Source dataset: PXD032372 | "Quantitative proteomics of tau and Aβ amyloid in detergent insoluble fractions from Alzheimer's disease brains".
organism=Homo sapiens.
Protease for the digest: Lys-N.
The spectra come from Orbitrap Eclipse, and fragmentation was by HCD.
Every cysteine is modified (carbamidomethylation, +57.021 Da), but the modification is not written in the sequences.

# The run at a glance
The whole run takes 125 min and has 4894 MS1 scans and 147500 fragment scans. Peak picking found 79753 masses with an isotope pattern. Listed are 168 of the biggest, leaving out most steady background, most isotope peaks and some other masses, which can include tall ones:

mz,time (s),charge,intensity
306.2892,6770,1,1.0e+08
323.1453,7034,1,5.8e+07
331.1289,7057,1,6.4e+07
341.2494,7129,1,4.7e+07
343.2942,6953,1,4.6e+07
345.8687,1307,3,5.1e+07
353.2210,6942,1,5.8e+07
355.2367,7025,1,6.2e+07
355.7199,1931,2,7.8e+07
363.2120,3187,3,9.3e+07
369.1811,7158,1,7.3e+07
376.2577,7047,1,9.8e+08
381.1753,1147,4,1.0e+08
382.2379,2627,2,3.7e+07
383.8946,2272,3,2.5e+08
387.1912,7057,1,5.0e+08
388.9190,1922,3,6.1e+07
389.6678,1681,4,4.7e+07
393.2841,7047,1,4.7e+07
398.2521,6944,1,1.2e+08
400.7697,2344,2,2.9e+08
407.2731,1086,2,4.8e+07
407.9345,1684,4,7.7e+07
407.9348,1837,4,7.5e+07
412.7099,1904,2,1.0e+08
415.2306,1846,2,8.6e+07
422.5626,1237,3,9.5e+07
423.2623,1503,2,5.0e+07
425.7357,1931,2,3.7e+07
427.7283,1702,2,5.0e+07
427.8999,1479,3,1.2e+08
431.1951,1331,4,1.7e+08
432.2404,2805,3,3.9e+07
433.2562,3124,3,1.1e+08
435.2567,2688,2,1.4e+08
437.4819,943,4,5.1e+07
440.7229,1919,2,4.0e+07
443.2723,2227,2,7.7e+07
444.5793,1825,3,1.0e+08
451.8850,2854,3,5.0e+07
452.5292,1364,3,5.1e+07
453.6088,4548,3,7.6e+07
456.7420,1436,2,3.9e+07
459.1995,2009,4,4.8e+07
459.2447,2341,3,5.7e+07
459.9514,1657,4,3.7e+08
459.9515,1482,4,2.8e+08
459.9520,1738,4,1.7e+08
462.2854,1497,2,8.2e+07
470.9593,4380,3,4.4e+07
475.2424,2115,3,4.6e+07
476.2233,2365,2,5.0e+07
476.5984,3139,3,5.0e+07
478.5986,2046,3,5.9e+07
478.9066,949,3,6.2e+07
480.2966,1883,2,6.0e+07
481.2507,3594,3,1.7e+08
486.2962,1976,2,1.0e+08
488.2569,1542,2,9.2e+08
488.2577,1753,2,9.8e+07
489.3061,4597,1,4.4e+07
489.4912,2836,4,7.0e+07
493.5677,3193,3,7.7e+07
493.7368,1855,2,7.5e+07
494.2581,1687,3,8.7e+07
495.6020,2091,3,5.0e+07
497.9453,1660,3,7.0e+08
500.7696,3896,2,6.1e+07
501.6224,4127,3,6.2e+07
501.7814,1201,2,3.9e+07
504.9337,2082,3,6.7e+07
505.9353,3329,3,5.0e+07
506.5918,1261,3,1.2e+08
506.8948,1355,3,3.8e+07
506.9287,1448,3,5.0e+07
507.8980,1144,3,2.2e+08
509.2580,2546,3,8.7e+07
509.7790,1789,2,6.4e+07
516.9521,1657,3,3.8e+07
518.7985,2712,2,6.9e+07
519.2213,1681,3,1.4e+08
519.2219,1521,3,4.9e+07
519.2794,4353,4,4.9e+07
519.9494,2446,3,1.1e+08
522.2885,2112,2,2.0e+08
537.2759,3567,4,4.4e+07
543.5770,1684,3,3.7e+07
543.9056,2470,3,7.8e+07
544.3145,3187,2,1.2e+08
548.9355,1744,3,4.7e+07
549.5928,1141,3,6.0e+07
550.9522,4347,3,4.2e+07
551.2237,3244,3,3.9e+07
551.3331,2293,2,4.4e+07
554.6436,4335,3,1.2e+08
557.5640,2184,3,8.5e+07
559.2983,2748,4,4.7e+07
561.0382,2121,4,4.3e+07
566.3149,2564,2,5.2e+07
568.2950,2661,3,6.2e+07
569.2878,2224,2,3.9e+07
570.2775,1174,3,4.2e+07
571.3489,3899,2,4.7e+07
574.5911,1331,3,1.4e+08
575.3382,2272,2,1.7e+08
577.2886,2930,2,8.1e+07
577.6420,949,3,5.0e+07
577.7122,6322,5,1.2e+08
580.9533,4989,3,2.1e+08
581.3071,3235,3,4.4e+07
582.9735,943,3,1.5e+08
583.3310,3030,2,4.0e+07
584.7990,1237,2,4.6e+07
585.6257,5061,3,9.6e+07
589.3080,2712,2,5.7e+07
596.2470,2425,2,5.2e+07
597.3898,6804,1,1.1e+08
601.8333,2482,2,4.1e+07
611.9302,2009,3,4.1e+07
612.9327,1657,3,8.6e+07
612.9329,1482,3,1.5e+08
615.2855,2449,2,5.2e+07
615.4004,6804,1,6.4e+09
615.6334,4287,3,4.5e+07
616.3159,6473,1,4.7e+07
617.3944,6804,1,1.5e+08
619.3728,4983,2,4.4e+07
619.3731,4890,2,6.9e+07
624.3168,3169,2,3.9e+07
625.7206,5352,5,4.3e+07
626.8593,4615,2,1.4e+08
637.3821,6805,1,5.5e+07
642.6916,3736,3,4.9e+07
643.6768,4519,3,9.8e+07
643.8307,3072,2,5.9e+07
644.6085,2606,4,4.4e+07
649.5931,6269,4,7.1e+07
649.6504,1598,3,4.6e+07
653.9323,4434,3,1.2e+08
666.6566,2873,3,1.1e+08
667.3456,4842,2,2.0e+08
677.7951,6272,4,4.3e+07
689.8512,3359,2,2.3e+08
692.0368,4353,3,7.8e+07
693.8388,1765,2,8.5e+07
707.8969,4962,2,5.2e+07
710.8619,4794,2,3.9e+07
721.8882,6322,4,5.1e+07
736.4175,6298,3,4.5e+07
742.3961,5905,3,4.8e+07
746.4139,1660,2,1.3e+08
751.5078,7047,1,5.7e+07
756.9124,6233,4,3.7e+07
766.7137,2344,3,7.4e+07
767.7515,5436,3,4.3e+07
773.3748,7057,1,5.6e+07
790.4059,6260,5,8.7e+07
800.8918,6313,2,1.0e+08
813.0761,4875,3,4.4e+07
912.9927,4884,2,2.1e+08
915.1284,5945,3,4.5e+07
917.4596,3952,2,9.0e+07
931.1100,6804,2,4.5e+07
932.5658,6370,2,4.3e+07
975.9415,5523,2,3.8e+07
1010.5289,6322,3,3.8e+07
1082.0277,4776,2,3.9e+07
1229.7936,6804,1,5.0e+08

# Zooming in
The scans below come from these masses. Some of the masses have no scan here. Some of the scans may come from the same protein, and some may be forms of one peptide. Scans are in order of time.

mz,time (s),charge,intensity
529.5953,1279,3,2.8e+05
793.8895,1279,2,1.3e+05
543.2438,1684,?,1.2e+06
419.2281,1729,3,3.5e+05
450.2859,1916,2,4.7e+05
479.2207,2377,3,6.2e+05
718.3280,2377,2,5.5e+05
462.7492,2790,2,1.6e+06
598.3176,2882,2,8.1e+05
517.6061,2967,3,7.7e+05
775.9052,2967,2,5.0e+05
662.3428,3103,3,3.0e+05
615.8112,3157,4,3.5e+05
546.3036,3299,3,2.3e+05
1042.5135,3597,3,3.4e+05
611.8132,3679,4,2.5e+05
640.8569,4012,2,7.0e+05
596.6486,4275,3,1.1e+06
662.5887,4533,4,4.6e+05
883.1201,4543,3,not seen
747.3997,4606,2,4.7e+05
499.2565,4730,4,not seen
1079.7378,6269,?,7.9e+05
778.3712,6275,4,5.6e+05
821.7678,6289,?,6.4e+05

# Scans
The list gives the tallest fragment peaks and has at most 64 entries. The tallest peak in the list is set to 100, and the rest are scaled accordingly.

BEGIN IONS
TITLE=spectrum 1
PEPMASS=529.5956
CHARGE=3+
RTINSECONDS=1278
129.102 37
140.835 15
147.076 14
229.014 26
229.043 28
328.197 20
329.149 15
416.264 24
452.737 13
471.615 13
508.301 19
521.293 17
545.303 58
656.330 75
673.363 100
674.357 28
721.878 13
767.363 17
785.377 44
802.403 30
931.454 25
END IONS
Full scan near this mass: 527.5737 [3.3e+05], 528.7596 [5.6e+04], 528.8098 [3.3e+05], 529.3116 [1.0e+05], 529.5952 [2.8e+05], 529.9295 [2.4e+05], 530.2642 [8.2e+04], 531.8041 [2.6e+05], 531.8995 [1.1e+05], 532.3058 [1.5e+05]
Proposed sequence: KAQAEQEEQERLQ
Confidence: secure
Ion assignments: y1 = 147.076; b3 = 328.197; y3 = 416.264; y4 = 545.303; b6 = 656.330; y5 = 673.363; b7-H2O = 767.363; b7 = 785.377; y6 = 802.403; y7 = 931.454

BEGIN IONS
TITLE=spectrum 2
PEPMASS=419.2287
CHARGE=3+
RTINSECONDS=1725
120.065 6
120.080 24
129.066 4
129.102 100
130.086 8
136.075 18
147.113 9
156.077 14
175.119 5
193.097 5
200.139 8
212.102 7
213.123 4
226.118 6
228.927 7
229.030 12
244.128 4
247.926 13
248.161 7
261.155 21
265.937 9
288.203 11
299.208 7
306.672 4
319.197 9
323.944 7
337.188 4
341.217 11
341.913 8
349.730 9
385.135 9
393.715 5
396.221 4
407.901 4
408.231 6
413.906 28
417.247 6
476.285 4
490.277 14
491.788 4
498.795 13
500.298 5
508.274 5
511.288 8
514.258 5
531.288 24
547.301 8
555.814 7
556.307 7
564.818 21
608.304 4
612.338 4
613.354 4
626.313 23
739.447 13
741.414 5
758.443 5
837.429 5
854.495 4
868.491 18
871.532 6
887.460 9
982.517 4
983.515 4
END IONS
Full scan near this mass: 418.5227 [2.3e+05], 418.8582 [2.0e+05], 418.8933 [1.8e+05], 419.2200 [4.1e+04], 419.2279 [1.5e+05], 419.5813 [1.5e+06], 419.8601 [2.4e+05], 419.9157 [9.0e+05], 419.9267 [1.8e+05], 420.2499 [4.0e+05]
Proposed sequence: unknown

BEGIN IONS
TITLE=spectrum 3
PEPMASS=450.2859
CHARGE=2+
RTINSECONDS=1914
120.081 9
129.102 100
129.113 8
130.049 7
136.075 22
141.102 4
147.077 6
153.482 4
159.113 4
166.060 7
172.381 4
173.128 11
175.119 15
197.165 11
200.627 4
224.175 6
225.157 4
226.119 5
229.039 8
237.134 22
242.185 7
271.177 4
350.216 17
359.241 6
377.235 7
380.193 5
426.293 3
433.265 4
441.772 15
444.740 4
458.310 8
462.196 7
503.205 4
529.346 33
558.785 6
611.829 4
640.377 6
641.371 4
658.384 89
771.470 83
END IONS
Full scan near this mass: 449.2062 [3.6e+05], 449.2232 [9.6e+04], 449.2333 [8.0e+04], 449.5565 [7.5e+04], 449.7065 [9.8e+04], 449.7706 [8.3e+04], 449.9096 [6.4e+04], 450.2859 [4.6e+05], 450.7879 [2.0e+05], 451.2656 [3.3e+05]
Proposed sequence: KLEAVALR
Confidence: probable
Ion assignments: imm(R) = 129.113; y1 = 175.119; b2-H2O = 224.175; b2-NH3 = 225.157; b2 = 242.185; y2-NH3 = 271.177; y3 = 359.241; y7-H2O 2+ = 377.235; parent-NH3 2+ = 441.772; y4 = 458.310; y5 = 529.346; y6-H2O = 640.377; y6-NH3 = 641.371; y6 = 658.384; y7 = 771.470

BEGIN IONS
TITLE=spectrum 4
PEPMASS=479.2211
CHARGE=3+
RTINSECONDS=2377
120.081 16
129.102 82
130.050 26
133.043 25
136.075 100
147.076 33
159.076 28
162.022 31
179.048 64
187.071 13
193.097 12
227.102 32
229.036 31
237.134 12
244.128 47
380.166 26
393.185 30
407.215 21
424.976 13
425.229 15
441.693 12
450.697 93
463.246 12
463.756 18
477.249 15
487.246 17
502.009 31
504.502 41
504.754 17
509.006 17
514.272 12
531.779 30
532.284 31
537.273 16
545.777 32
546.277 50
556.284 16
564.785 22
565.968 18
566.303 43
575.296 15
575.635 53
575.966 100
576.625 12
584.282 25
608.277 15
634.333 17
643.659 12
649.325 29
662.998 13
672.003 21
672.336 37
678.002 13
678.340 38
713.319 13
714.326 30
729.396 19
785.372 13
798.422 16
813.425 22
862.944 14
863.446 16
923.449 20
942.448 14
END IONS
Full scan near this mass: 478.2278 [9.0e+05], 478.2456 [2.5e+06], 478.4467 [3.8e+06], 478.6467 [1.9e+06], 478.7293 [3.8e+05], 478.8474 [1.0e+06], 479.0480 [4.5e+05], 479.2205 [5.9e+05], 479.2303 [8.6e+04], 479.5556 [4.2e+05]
Proposed sequence: KTVFAEHISDEC
Confidence: probable
Ion assignments: imm(F) = 120.081; imm(C(cam)) = 133.043; y1 = 179.048; b7 2+ = 407.215; b8 2+ = 463.756; b10 2+ = 564.785; b7 = 813.425

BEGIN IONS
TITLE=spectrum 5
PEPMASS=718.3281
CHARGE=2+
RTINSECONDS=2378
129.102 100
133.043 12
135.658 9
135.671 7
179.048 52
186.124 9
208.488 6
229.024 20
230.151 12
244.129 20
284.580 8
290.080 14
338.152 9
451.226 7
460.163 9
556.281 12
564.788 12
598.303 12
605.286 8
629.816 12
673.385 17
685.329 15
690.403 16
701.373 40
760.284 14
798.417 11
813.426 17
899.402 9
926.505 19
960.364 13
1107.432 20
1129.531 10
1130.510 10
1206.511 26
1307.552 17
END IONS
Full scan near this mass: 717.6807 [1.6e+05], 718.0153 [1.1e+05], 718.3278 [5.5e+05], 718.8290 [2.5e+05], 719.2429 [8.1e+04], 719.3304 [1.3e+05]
The same neutral mass as scan 4, at another charge and at about the same time. The peaks in common include scan 4's b7, b10 2+ and y1.
Proposed sequence: KTVFAEHISDEC
Confidence: secure
Ion assignments: imm(C(cam)) = 133.043; y1 = 179.048; b2 = 230.151; y2-H2O = 290.080; internal-AEHI = 451.226; b10-NH3 2+ = 556.281; b10 2+ = 564.788; y6 = 760.284; b7 = 813.426; b8 = 926.505; y8 = 960.364; y9 = 1107.432; y10 = 1206.511; y11 = 1307.552

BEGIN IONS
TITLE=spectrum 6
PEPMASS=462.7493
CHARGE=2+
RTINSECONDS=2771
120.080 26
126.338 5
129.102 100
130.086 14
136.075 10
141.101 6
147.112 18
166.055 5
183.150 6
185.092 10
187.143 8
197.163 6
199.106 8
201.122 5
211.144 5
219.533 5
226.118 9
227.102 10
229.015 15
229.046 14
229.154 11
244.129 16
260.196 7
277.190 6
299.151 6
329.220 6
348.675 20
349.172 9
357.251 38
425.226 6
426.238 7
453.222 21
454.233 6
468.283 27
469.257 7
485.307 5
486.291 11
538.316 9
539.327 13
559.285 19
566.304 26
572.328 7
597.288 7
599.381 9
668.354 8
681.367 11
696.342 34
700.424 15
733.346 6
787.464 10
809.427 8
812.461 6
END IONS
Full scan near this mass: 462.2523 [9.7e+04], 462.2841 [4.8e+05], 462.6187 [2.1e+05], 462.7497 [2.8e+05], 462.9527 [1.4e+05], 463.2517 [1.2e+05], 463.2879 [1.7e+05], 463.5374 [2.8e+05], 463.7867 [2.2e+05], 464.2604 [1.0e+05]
Proposed sequence: KDPFAHLP
Confidence: secure
Ion assignments: imm(F) = 120.080; y2-H2O = 211.144; b2-H2O = 226.118; b2-NH3 = 227.102; y2 = 229.154; b2 = 244.129; b6 2+ = 348.675; internal-PFAH = 453.222; parent-NH3 2+ = 454.233; internal-FAHL = 469.257; b5 = 559.285; internal-PFAHL = 566.304; y6 = 681.367; b6 = 696.342; b7 = 809.427
Probably mixed in: KIKDLSTIEPLK, 3+, precursor 462.28. Ions: y1 = 147.112; y2 = 260.196; y3 = 357.251; b4 = 485.307; y4 = 486.291; y6 = 700.424

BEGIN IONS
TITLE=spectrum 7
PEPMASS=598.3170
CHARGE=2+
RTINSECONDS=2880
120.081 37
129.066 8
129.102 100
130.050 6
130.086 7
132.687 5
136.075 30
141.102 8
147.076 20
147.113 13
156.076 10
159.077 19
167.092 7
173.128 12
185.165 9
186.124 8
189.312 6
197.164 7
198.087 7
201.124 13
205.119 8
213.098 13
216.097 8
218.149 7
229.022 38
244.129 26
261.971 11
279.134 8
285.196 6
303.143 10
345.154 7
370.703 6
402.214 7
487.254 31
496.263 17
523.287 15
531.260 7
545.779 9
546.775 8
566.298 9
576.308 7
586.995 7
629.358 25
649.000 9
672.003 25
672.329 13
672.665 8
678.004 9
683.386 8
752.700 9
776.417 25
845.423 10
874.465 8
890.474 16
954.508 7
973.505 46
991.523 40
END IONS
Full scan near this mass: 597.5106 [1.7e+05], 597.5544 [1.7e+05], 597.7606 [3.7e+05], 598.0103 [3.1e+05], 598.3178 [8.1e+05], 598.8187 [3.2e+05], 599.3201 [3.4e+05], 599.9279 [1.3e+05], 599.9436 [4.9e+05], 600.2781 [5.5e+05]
Proposed sequence: KTGTLQFNTVS
Confidence: probable
Ion assignments: imm(F) = 120.081; y2 = 205.119; b9-H2O 2+ = 487.254; b9 2+ = 496.263; b6 = 629.358; b7 = 776.417; b8 = 890.474; b9-H2O = 973.505; b9 = 991.523

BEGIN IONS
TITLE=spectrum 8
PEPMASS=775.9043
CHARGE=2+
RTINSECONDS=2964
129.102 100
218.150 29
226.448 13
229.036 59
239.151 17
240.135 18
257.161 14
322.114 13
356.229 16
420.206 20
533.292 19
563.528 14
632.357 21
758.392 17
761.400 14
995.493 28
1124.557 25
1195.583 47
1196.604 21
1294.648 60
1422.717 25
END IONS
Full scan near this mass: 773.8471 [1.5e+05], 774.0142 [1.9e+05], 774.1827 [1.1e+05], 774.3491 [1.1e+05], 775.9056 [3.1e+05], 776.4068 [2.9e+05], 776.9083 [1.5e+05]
Proposed sequence: KQVAEAYEVLSDAK
Confidence: secure
Ion assignments: y1-H2O = 129.102; y2 = 218.150; b2-H2O = 239.151; b2-NH3 = 240.135; b2 = 257.161; b3 = 356.229; y4 = 420.206; y5 = 533.292; y6 = 632.357; y7 = 761.400; y9 = 995.493; y10 = 1124.557; y11 = 1195.583; y12 = 1294.648; y13 = 1422.717

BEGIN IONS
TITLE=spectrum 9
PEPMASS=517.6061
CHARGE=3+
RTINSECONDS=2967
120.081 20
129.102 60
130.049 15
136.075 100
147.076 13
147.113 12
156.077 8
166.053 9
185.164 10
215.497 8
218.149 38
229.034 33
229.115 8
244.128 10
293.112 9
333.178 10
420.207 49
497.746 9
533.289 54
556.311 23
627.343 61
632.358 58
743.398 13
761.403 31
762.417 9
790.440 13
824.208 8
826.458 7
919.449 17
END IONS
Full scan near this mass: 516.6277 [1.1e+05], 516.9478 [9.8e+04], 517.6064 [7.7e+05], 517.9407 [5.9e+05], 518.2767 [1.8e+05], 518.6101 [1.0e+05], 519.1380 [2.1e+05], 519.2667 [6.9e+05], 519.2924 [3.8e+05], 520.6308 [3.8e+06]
Same neutral mass as scan 8, at another charge and at about the same time. The peaks in common include scan 8's y2, y4, y5, y6 and y7.
Proposed sequence: KQVAEAYEVLSDAK
Confidence: secure
Ion assignments: b2-H2O 2+ = 120.081; y1-H2O = 129.102; imm(Y) = 136.075; y1 = 147.113; y2 = 218.149; internal-EV = 229.115; internal-YE = 293.112; y3 = 333.178; y4 = 420.207; y5 = 533.289; b5 = 556.311; b6 = 627.343; y6 = 632.358; y7-H2O = 743.398; y7 = 761.403; b8 = 919.449

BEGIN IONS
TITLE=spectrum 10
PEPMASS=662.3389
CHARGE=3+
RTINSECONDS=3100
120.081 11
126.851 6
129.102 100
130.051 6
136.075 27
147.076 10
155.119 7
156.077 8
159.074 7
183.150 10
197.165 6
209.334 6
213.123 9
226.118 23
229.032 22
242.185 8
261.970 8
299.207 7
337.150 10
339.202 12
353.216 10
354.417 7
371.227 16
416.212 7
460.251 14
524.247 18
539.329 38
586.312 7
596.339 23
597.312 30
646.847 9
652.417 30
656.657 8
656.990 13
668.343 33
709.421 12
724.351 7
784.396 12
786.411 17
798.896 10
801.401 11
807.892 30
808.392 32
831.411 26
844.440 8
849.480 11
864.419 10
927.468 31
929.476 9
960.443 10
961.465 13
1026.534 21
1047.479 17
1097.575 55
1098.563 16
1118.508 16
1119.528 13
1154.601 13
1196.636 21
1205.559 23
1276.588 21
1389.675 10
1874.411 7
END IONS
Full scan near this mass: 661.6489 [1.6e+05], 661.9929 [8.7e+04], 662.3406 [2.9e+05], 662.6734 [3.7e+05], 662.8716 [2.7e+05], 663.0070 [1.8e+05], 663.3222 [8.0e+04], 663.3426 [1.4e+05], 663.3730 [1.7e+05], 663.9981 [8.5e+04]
Proposed sequence: KLEPQIASASEYAHRGLD
Confidence: secure
Ion assignments: imm(Y) = 136.075; b2 = 242.185; internal-PQI = 339.202; b3-H2O = 353.216; b3 = 371.227; y7 2+ = 416.212; y4 = 460.251; y9 2+ = 524.247; b5 = 596.339; y5 = 597.312; parent-NH3 3+ = 656.657; parent-NH3 3+ isotope = 656.990; y6 = 668.343; b6 = 709.421; y15-H2O 2+ = 798.896; y15 2+ = 807.892; y15 2+ isotope = 808.392; y7 = 831.411; b8-H2O = 849.480; y8 = 960.443; y9 = 1047.479; y10 = 1118.508; b11 = 1154.601; y11 = 1205.559; y12 = 1276.588; y13 = 1389.675
Probably mixed in: KVAVCDIPPRGL, 2+, precursor 662.87. Ions: b3 = 299.207; y5 = 539.329; y6 = 652.417; b7 = 786.411; y8 = 927.468; y9 = 1026.534; y10 = 1097.575; y11 = 1196.636

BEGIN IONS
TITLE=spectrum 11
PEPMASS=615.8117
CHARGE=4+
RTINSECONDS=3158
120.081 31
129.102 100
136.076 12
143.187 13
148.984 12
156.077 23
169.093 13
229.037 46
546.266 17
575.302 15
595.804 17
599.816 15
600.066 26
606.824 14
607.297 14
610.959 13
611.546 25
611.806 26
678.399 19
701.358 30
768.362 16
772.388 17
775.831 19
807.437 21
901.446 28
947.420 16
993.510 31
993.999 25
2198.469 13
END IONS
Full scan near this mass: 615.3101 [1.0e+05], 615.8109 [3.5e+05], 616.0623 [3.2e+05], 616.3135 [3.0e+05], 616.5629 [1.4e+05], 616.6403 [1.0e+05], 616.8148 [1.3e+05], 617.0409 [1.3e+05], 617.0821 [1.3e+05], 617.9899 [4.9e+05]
Proposed sequence: KM[Oxidation]AQALEELRSQHDEQVRLY
Confidence: probable
Ion assignments: imm(Y) = 136.076; b5 = 546.266; parent-CH4SO 4+ = 599.816; parent-CH4SO 4+ isotope = 600.066; parent-NH3 4+ = 611.546; y5 = 678.399; b12 2+ = 701.358; y12 2+ = 772.388; y6 = 807.437; y14 2+ = 901.446; y16 2+ = 993.510

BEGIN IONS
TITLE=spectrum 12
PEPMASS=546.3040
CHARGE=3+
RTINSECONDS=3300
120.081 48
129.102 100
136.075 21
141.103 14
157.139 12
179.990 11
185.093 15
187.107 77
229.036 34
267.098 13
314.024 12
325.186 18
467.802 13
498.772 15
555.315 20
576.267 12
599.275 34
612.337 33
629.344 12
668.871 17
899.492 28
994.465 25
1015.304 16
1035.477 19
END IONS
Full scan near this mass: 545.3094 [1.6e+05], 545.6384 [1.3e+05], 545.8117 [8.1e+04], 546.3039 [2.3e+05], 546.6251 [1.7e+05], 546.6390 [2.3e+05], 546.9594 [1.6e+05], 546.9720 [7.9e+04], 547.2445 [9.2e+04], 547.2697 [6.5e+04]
Proposed sequence: KGVREVTEPLNLNPA
Confidence: probable
Ion assignments: y2 = 187.107; internal-PLN = 325.186; b9 2+ = 498.772; b10 2+ = 555.315; b11 2+ = 612.337; b12 2+ = 668.871; b8 = 899.492

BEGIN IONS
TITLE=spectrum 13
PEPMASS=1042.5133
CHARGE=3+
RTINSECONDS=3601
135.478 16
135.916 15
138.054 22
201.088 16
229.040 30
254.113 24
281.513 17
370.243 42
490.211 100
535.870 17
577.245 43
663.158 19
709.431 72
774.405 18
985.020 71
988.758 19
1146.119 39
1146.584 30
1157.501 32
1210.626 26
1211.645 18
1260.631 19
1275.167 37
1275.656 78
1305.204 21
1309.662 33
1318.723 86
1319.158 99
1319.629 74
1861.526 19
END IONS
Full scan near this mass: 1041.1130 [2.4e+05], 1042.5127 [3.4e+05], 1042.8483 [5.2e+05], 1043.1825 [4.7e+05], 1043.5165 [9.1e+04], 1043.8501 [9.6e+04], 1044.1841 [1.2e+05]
Proposed sequence: KQLPLEPESPSGQVGPRPAPPQEESPSSEA
Confidence: probable
Ion assignments: y2-H2O = 201.088; b3 = 370.243; y5 = 490.211; y6 = 577.245; b6 = 709.431; b15 2+ = 774.405; b19 2+ = 985.020; b22 2+ = 1146.119; y11 = 1157.501; b23 2+ = 1210.626; b24 2+ = 1275.167; b25-H2O 2+ = 1309.662

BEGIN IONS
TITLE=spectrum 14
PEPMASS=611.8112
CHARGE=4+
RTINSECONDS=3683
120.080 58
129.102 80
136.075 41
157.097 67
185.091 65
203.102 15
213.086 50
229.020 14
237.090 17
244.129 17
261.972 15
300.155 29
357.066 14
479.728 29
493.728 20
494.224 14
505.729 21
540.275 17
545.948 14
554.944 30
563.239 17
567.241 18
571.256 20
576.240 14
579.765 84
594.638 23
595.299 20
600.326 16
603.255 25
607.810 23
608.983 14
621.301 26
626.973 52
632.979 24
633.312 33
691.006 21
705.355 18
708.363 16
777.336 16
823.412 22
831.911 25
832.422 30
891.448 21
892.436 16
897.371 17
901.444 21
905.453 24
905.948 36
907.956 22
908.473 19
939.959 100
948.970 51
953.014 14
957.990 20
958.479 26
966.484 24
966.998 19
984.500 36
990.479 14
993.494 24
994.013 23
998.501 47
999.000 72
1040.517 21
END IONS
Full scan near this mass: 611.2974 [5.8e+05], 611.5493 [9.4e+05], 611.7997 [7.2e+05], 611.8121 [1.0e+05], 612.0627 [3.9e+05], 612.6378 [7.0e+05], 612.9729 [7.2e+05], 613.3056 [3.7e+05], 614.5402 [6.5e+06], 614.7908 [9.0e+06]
Proposed sequence: KMAQALEELRSQHDEQVRLY
Confidence: uncertain
Ion assignments: imm(Y) = 136.075; y17 3+ = 705.355; y14-H2O 2+ = 892.436; b8 = 901.444; y7-NH3 = 905.453; y15-H2O 2+ = 948.970; y15 2+ = 957.990; y16-H2O 2+ = 984.500; y16 2+ = 993.494

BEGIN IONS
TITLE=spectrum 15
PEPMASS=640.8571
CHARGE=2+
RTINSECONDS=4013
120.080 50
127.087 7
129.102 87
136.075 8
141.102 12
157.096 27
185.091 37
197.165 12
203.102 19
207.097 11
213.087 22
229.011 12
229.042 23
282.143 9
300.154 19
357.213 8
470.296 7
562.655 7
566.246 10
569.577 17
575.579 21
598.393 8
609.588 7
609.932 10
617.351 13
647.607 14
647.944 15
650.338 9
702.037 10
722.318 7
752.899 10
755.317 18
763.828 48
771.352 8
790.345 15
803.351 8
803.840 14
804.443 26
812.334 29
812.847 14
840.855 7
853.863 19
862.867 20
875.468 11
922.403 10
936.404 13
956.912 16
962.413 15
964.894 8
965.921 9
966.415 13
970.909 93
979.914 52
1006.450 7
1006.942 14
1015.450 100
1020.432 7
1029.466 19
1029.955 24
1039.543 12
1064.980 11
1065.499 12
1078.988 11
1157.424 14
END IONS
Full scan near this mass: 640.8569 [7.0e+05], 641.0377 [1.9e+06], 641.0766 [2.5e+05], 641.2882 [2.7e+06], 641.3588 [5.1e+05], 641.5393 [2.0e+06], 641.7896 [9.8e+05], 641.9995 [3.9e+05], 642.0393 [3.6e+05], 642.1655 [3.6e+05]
Proposed sequence: KIDLKFIDTTS
Confidence: probable
Ion assignments: imm(F) = 120.080; y2 = 207.097; b3 = 357.213; b4 = 470.296; b5 = 598.393

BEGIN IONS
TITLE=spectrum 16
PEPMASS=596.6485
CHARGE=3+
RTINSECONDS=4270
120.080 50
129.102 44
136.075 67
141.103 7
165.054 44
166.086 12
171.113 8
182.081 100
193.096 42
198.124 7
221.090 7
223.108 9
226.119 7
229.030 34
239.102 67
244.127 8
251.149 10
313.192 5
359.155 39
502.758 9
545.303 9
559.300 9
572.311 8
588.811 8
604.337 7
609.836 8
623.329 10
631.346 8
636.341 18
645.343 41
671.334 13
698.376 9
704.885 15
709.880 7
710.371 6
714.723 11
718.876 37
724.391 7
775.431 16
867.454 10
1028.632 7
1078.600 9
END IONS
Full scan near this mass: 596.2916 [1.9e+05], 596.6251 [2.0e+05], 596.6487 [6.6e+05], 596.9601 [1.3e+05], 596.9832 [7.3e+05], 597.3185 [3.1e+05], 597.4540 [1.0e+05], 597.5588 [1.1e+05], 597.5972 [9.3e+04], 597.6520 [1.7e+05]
Proposed sequence: KDDPSKPVHLTAFLGY
Confidence: secure
Ion assignments: imm(F) = 120.080; imm(Y) = 136.075; internal-LG = 171.113; y1 = 182.081; y2-H2O = 221.090; b2-H2O = 226.119; y2 = 239.102; b2 = 244.127; internal-HL = 251.149; b3 = 359.155; b9 2+ = 502.758; b10 2+ = 559.300; b12-H2O 2+ = 636.341; b12 2+ = 645.343; b6 = 671.334; b13-H2O 2+ = 709.880; b13-NH3 2+ = 710.371; b13 2+ = 718.876; b8 = 867.454

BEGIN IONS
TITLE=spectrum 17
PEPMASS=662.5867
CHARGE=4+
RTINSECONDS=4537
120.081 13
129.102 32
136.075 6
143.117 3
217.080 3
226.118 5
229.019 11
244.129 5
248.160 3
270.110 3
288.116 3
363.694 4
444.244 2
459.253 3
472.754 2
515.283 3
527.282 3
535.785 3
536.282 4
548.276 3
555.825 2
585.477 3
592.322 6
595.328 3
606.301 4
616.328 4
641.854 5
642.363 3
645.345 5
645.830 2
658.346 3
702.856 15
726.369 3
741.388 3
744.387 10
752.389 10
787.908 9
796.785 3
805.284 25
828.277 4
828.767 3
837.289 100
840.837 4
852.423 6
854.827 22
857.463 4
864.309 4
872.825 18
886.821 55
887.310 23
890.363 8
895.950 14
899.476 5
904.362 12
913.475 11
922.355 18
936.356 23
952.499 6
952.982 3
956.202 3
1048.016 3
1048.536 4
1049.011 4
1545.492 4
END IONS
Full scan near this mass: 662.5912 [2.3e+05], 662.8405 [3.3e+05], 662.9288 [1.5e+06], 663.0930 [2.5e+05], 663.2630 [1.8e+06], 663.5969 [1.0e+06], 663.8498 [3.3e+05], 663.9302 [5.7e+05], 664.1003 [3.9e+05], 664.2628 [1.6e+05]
Proposed sequence: KDTVATQLSEAVDATRGAVQSGVDKT
Confidence: probable
Ion assignments: b2-H2O = 226.118; b2 = 244.129; y2 = 248.160; b7-H2O 2+ = 363.694; b4 = 444.244; b9 2+ = 472.754; b5 = 515.283; y6 = 606.301; b6 = 616.328; y13 2+ = 645.345; parent-NH3 4+ = 658.346; y14 2+ = 702.856; b7-H2O = 726.369; b7 = 744.387; y15 2+ = 752.389; y16 2+ = 787.908; y17 2+ = 852.423; b8 = 857.463; y18 2+ = 895.950; y19 2+ = 952.499

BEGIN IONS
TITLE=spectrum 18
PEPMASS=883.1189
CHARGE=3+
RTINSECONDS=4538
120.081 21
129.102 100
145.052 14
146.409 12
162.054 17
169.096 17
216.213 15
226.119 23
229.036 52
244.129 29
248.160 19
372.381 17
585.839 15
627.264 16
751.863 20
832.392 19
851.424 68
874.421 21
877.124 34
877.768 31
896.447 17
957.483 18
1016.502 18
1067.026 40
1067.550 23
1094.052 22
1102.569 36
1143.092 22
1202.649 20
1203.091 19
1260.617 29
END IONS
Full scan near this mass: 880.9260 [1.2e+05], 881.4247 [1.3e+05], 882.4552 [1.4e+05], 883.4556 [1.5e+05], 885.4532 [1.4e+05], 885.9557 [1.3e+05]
Proposed sequence: KDTVATQLSEAVDATRGAVQSGVDKT
Confidence: probable
Ion assignments: b2-H2O = 226.119; b2 = 244.129; y2 = 248.160; parent-H2O 3+ = 877.124; b19 2+ = 957.483; y20 2+ = 1016.502; y21 2+ = 1067.026; y22-NH3 2+ = 1094.052; y22 2+ = 1102.569; b23 2+ = 1143.092

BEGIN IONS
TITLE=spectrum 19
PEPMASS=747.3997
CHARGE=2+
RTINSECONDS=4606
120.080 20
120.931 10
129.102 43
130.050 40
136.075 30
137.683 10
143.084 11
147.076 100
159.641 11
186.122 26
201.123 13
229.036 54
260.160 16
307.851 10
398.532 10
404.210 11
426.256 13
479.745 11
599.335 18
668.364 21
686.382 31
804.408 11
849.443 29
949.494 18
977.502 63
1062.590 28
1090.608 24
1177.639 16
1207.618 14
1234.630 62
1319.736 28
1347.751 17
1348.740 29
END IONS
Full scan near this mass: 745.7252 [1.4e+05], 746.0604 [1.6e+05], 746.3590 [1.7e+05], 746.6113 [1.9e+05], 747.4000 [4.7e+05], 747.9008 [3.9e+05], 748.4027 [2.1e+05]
Proposed sequence: RLESLSYQLSGLQ
Confidence: secure
Ion assignments: y1-NH3 = 130.050; imm(Y) = 136.075; y1 = 147.076; internal-SL = 201.123; y2 = 260.160; y4 = 404.210; b6-H2O = 668.364; b6 = 686.382; b7 = 849.443; b8 = 977.502; a9 = 1062.590; b9 = 1090.608; b10 = 1177.639; b11 = 1234.630; a12 = 1319.736; b12 = 1347.751

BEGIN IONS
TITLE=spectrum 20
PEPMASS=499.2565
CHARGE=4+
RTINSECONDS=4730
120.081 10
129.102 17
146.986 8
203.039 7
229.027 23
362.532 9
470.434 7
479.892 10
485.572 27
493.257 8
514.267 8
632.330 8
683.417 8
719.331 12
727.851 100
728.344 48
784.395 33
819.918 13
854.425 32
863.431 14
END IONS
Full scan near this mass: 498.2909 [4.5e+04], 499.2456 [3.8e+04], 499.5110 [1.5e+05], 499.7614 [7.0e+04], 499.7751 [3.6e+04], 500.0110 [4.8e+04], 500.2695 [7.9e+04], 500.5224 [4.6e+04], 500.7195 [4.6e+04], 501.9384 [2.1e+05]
Proposed sequence: no peptide assigned

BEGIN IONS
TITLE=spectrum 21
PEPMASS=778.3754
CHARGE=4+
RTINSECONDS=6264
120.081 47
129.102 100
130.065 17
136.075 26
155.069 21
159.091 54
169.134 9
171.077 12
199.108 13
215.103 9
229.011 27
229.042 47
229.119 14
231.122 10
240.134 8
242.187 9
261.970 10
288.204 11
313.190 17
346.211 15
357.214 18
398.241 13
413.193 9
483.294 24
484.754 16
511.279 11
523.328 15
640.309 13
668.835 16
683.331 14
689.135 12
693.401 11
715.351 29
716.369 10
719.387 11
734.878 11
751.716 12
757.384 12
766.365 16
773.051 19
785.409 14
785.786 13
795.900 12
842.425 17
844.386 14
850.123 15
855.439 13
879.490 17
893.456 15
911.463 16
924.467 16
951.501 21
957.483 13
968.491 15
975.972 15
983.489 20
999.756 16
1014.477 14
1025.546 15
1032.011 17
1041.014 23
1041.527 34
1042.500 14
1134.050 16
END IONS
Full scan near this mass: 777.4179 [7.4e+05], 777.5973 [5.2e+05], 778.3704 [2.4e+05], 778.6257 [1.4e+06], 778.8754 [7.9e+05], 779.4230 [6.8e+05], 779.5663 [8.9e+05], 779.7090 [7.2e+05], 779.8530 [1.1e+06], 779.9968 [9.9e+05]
Proposed sequence: KLDPGSEETQTLVREYFSWEGAFQHVG
Confidence: probable
Ion assignments: imm(F) = 120.081; imm(Y) = 136.075; imm(W) = 159.091; b2 = 242.187; b3 = 357.214; internal-FQH = 413.193; a5 = 483.294; b5 = 511.279; y7 = 715.351; b15 2+ = 842.425; y8 = 844.386; b18-H2O 2+ = 1032.011; b18 2+ = 1041.014; b19 2+ = 1134.050

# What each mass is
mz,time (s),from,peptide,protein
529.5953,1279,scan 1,KAQAEQEEQERLQ,MAP7D1
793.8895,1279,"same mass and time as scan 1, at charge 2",KAQAEQEEQERLQ,MAP7D1
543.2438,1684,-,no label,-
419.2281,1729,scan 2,no label,-
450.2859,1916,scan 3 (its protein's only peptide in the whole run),KLEAVALR,SNX30 (rests on one peptide)
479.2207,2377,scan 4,KTVFAEHISDEC,RPL3
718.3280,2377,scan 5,KTVFAEHISDEC,RPL3
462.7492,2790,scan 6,KDPFAHLP,EEF1G
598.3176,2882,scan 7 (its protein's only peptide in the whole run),KTGTLQFNTVS,JAM2 (rests on one peptide)
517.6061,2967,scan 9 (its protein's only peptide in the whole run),KQVAEAYEVLSDAK,DNAJB6 (or a close relative) (rests on one peptide)
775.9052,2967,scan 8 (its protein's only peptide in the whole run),KQVAEAYEVLSDAK,DNAJB6 (or a close relative) (rests on one peptide)
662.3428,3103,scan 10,KLEPQIASASEYAHRGLD,PLIN3
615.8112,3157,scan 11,KM[Oxidation]AQALEELRSQHDEQVRLY,LMNB2
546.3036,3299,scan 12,KGVREVTEPLNLNPA,CMAS
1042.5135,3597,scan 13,KQLPLEPESPSGQVGPRPAPPQEESPSSEA,MAP7D1
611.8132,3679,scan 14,KMAQALEELRSQHDEQVRLY (uncertain),"LMNB2, if the peptide is right"
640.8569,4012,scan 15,KIDLKFIDTTS,RPL3
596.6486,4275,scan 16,KDDPSKPVHLTAFLGY,RPL3
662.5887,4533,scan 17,KDTVATQLSEAVDATRGAVQSGVDKT,PLIN3
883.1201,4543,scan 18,KDTVATQLSEAVDATRGAVQSGVDKT,PLIN3
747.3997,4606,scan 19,RLESLSYQLSGLQ,LMNB2
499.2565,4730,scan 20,no label,-
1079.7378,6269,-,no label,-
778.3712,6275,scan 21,KLDPGSEETQTLVREYFSWEGAFQHVG,EEF1G
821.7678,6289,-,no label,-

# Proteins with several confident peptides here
- Scans 1 and 13: 2 peptides of MAP7 domain-containing protein 1 (MAP7D1, Q3KQU3). These scans cover residues 62-91 and 661-673 of its 841 residues.
- Scans 4, 5, 15 and 16: 3 peptides of Large ribosomal subunit protein uL3 (RPL3, P39023). These scans cover residues 34-49, 103-114 and 362-372 of its 403 residues.
- Scans 6 and 21: 2 peptides of Elongation factor 1-gamma (EEF1G, P26641). These scans cover residues 277-284 and 401-427 of its 437 residues.
- Scans 10, 17 and 18: 2 peptides of Perilipin-3 (PLIN3, O60664). These scans cover residues 84-101 and 140-165 of its 434 residues.
- Scans 11 and 19: 2 peptides of Lamin-B2 (LMNB2, Q03252). These scans cover residues 255-274 and 313-325 of its 620 residues. Scan 14 may belong here too.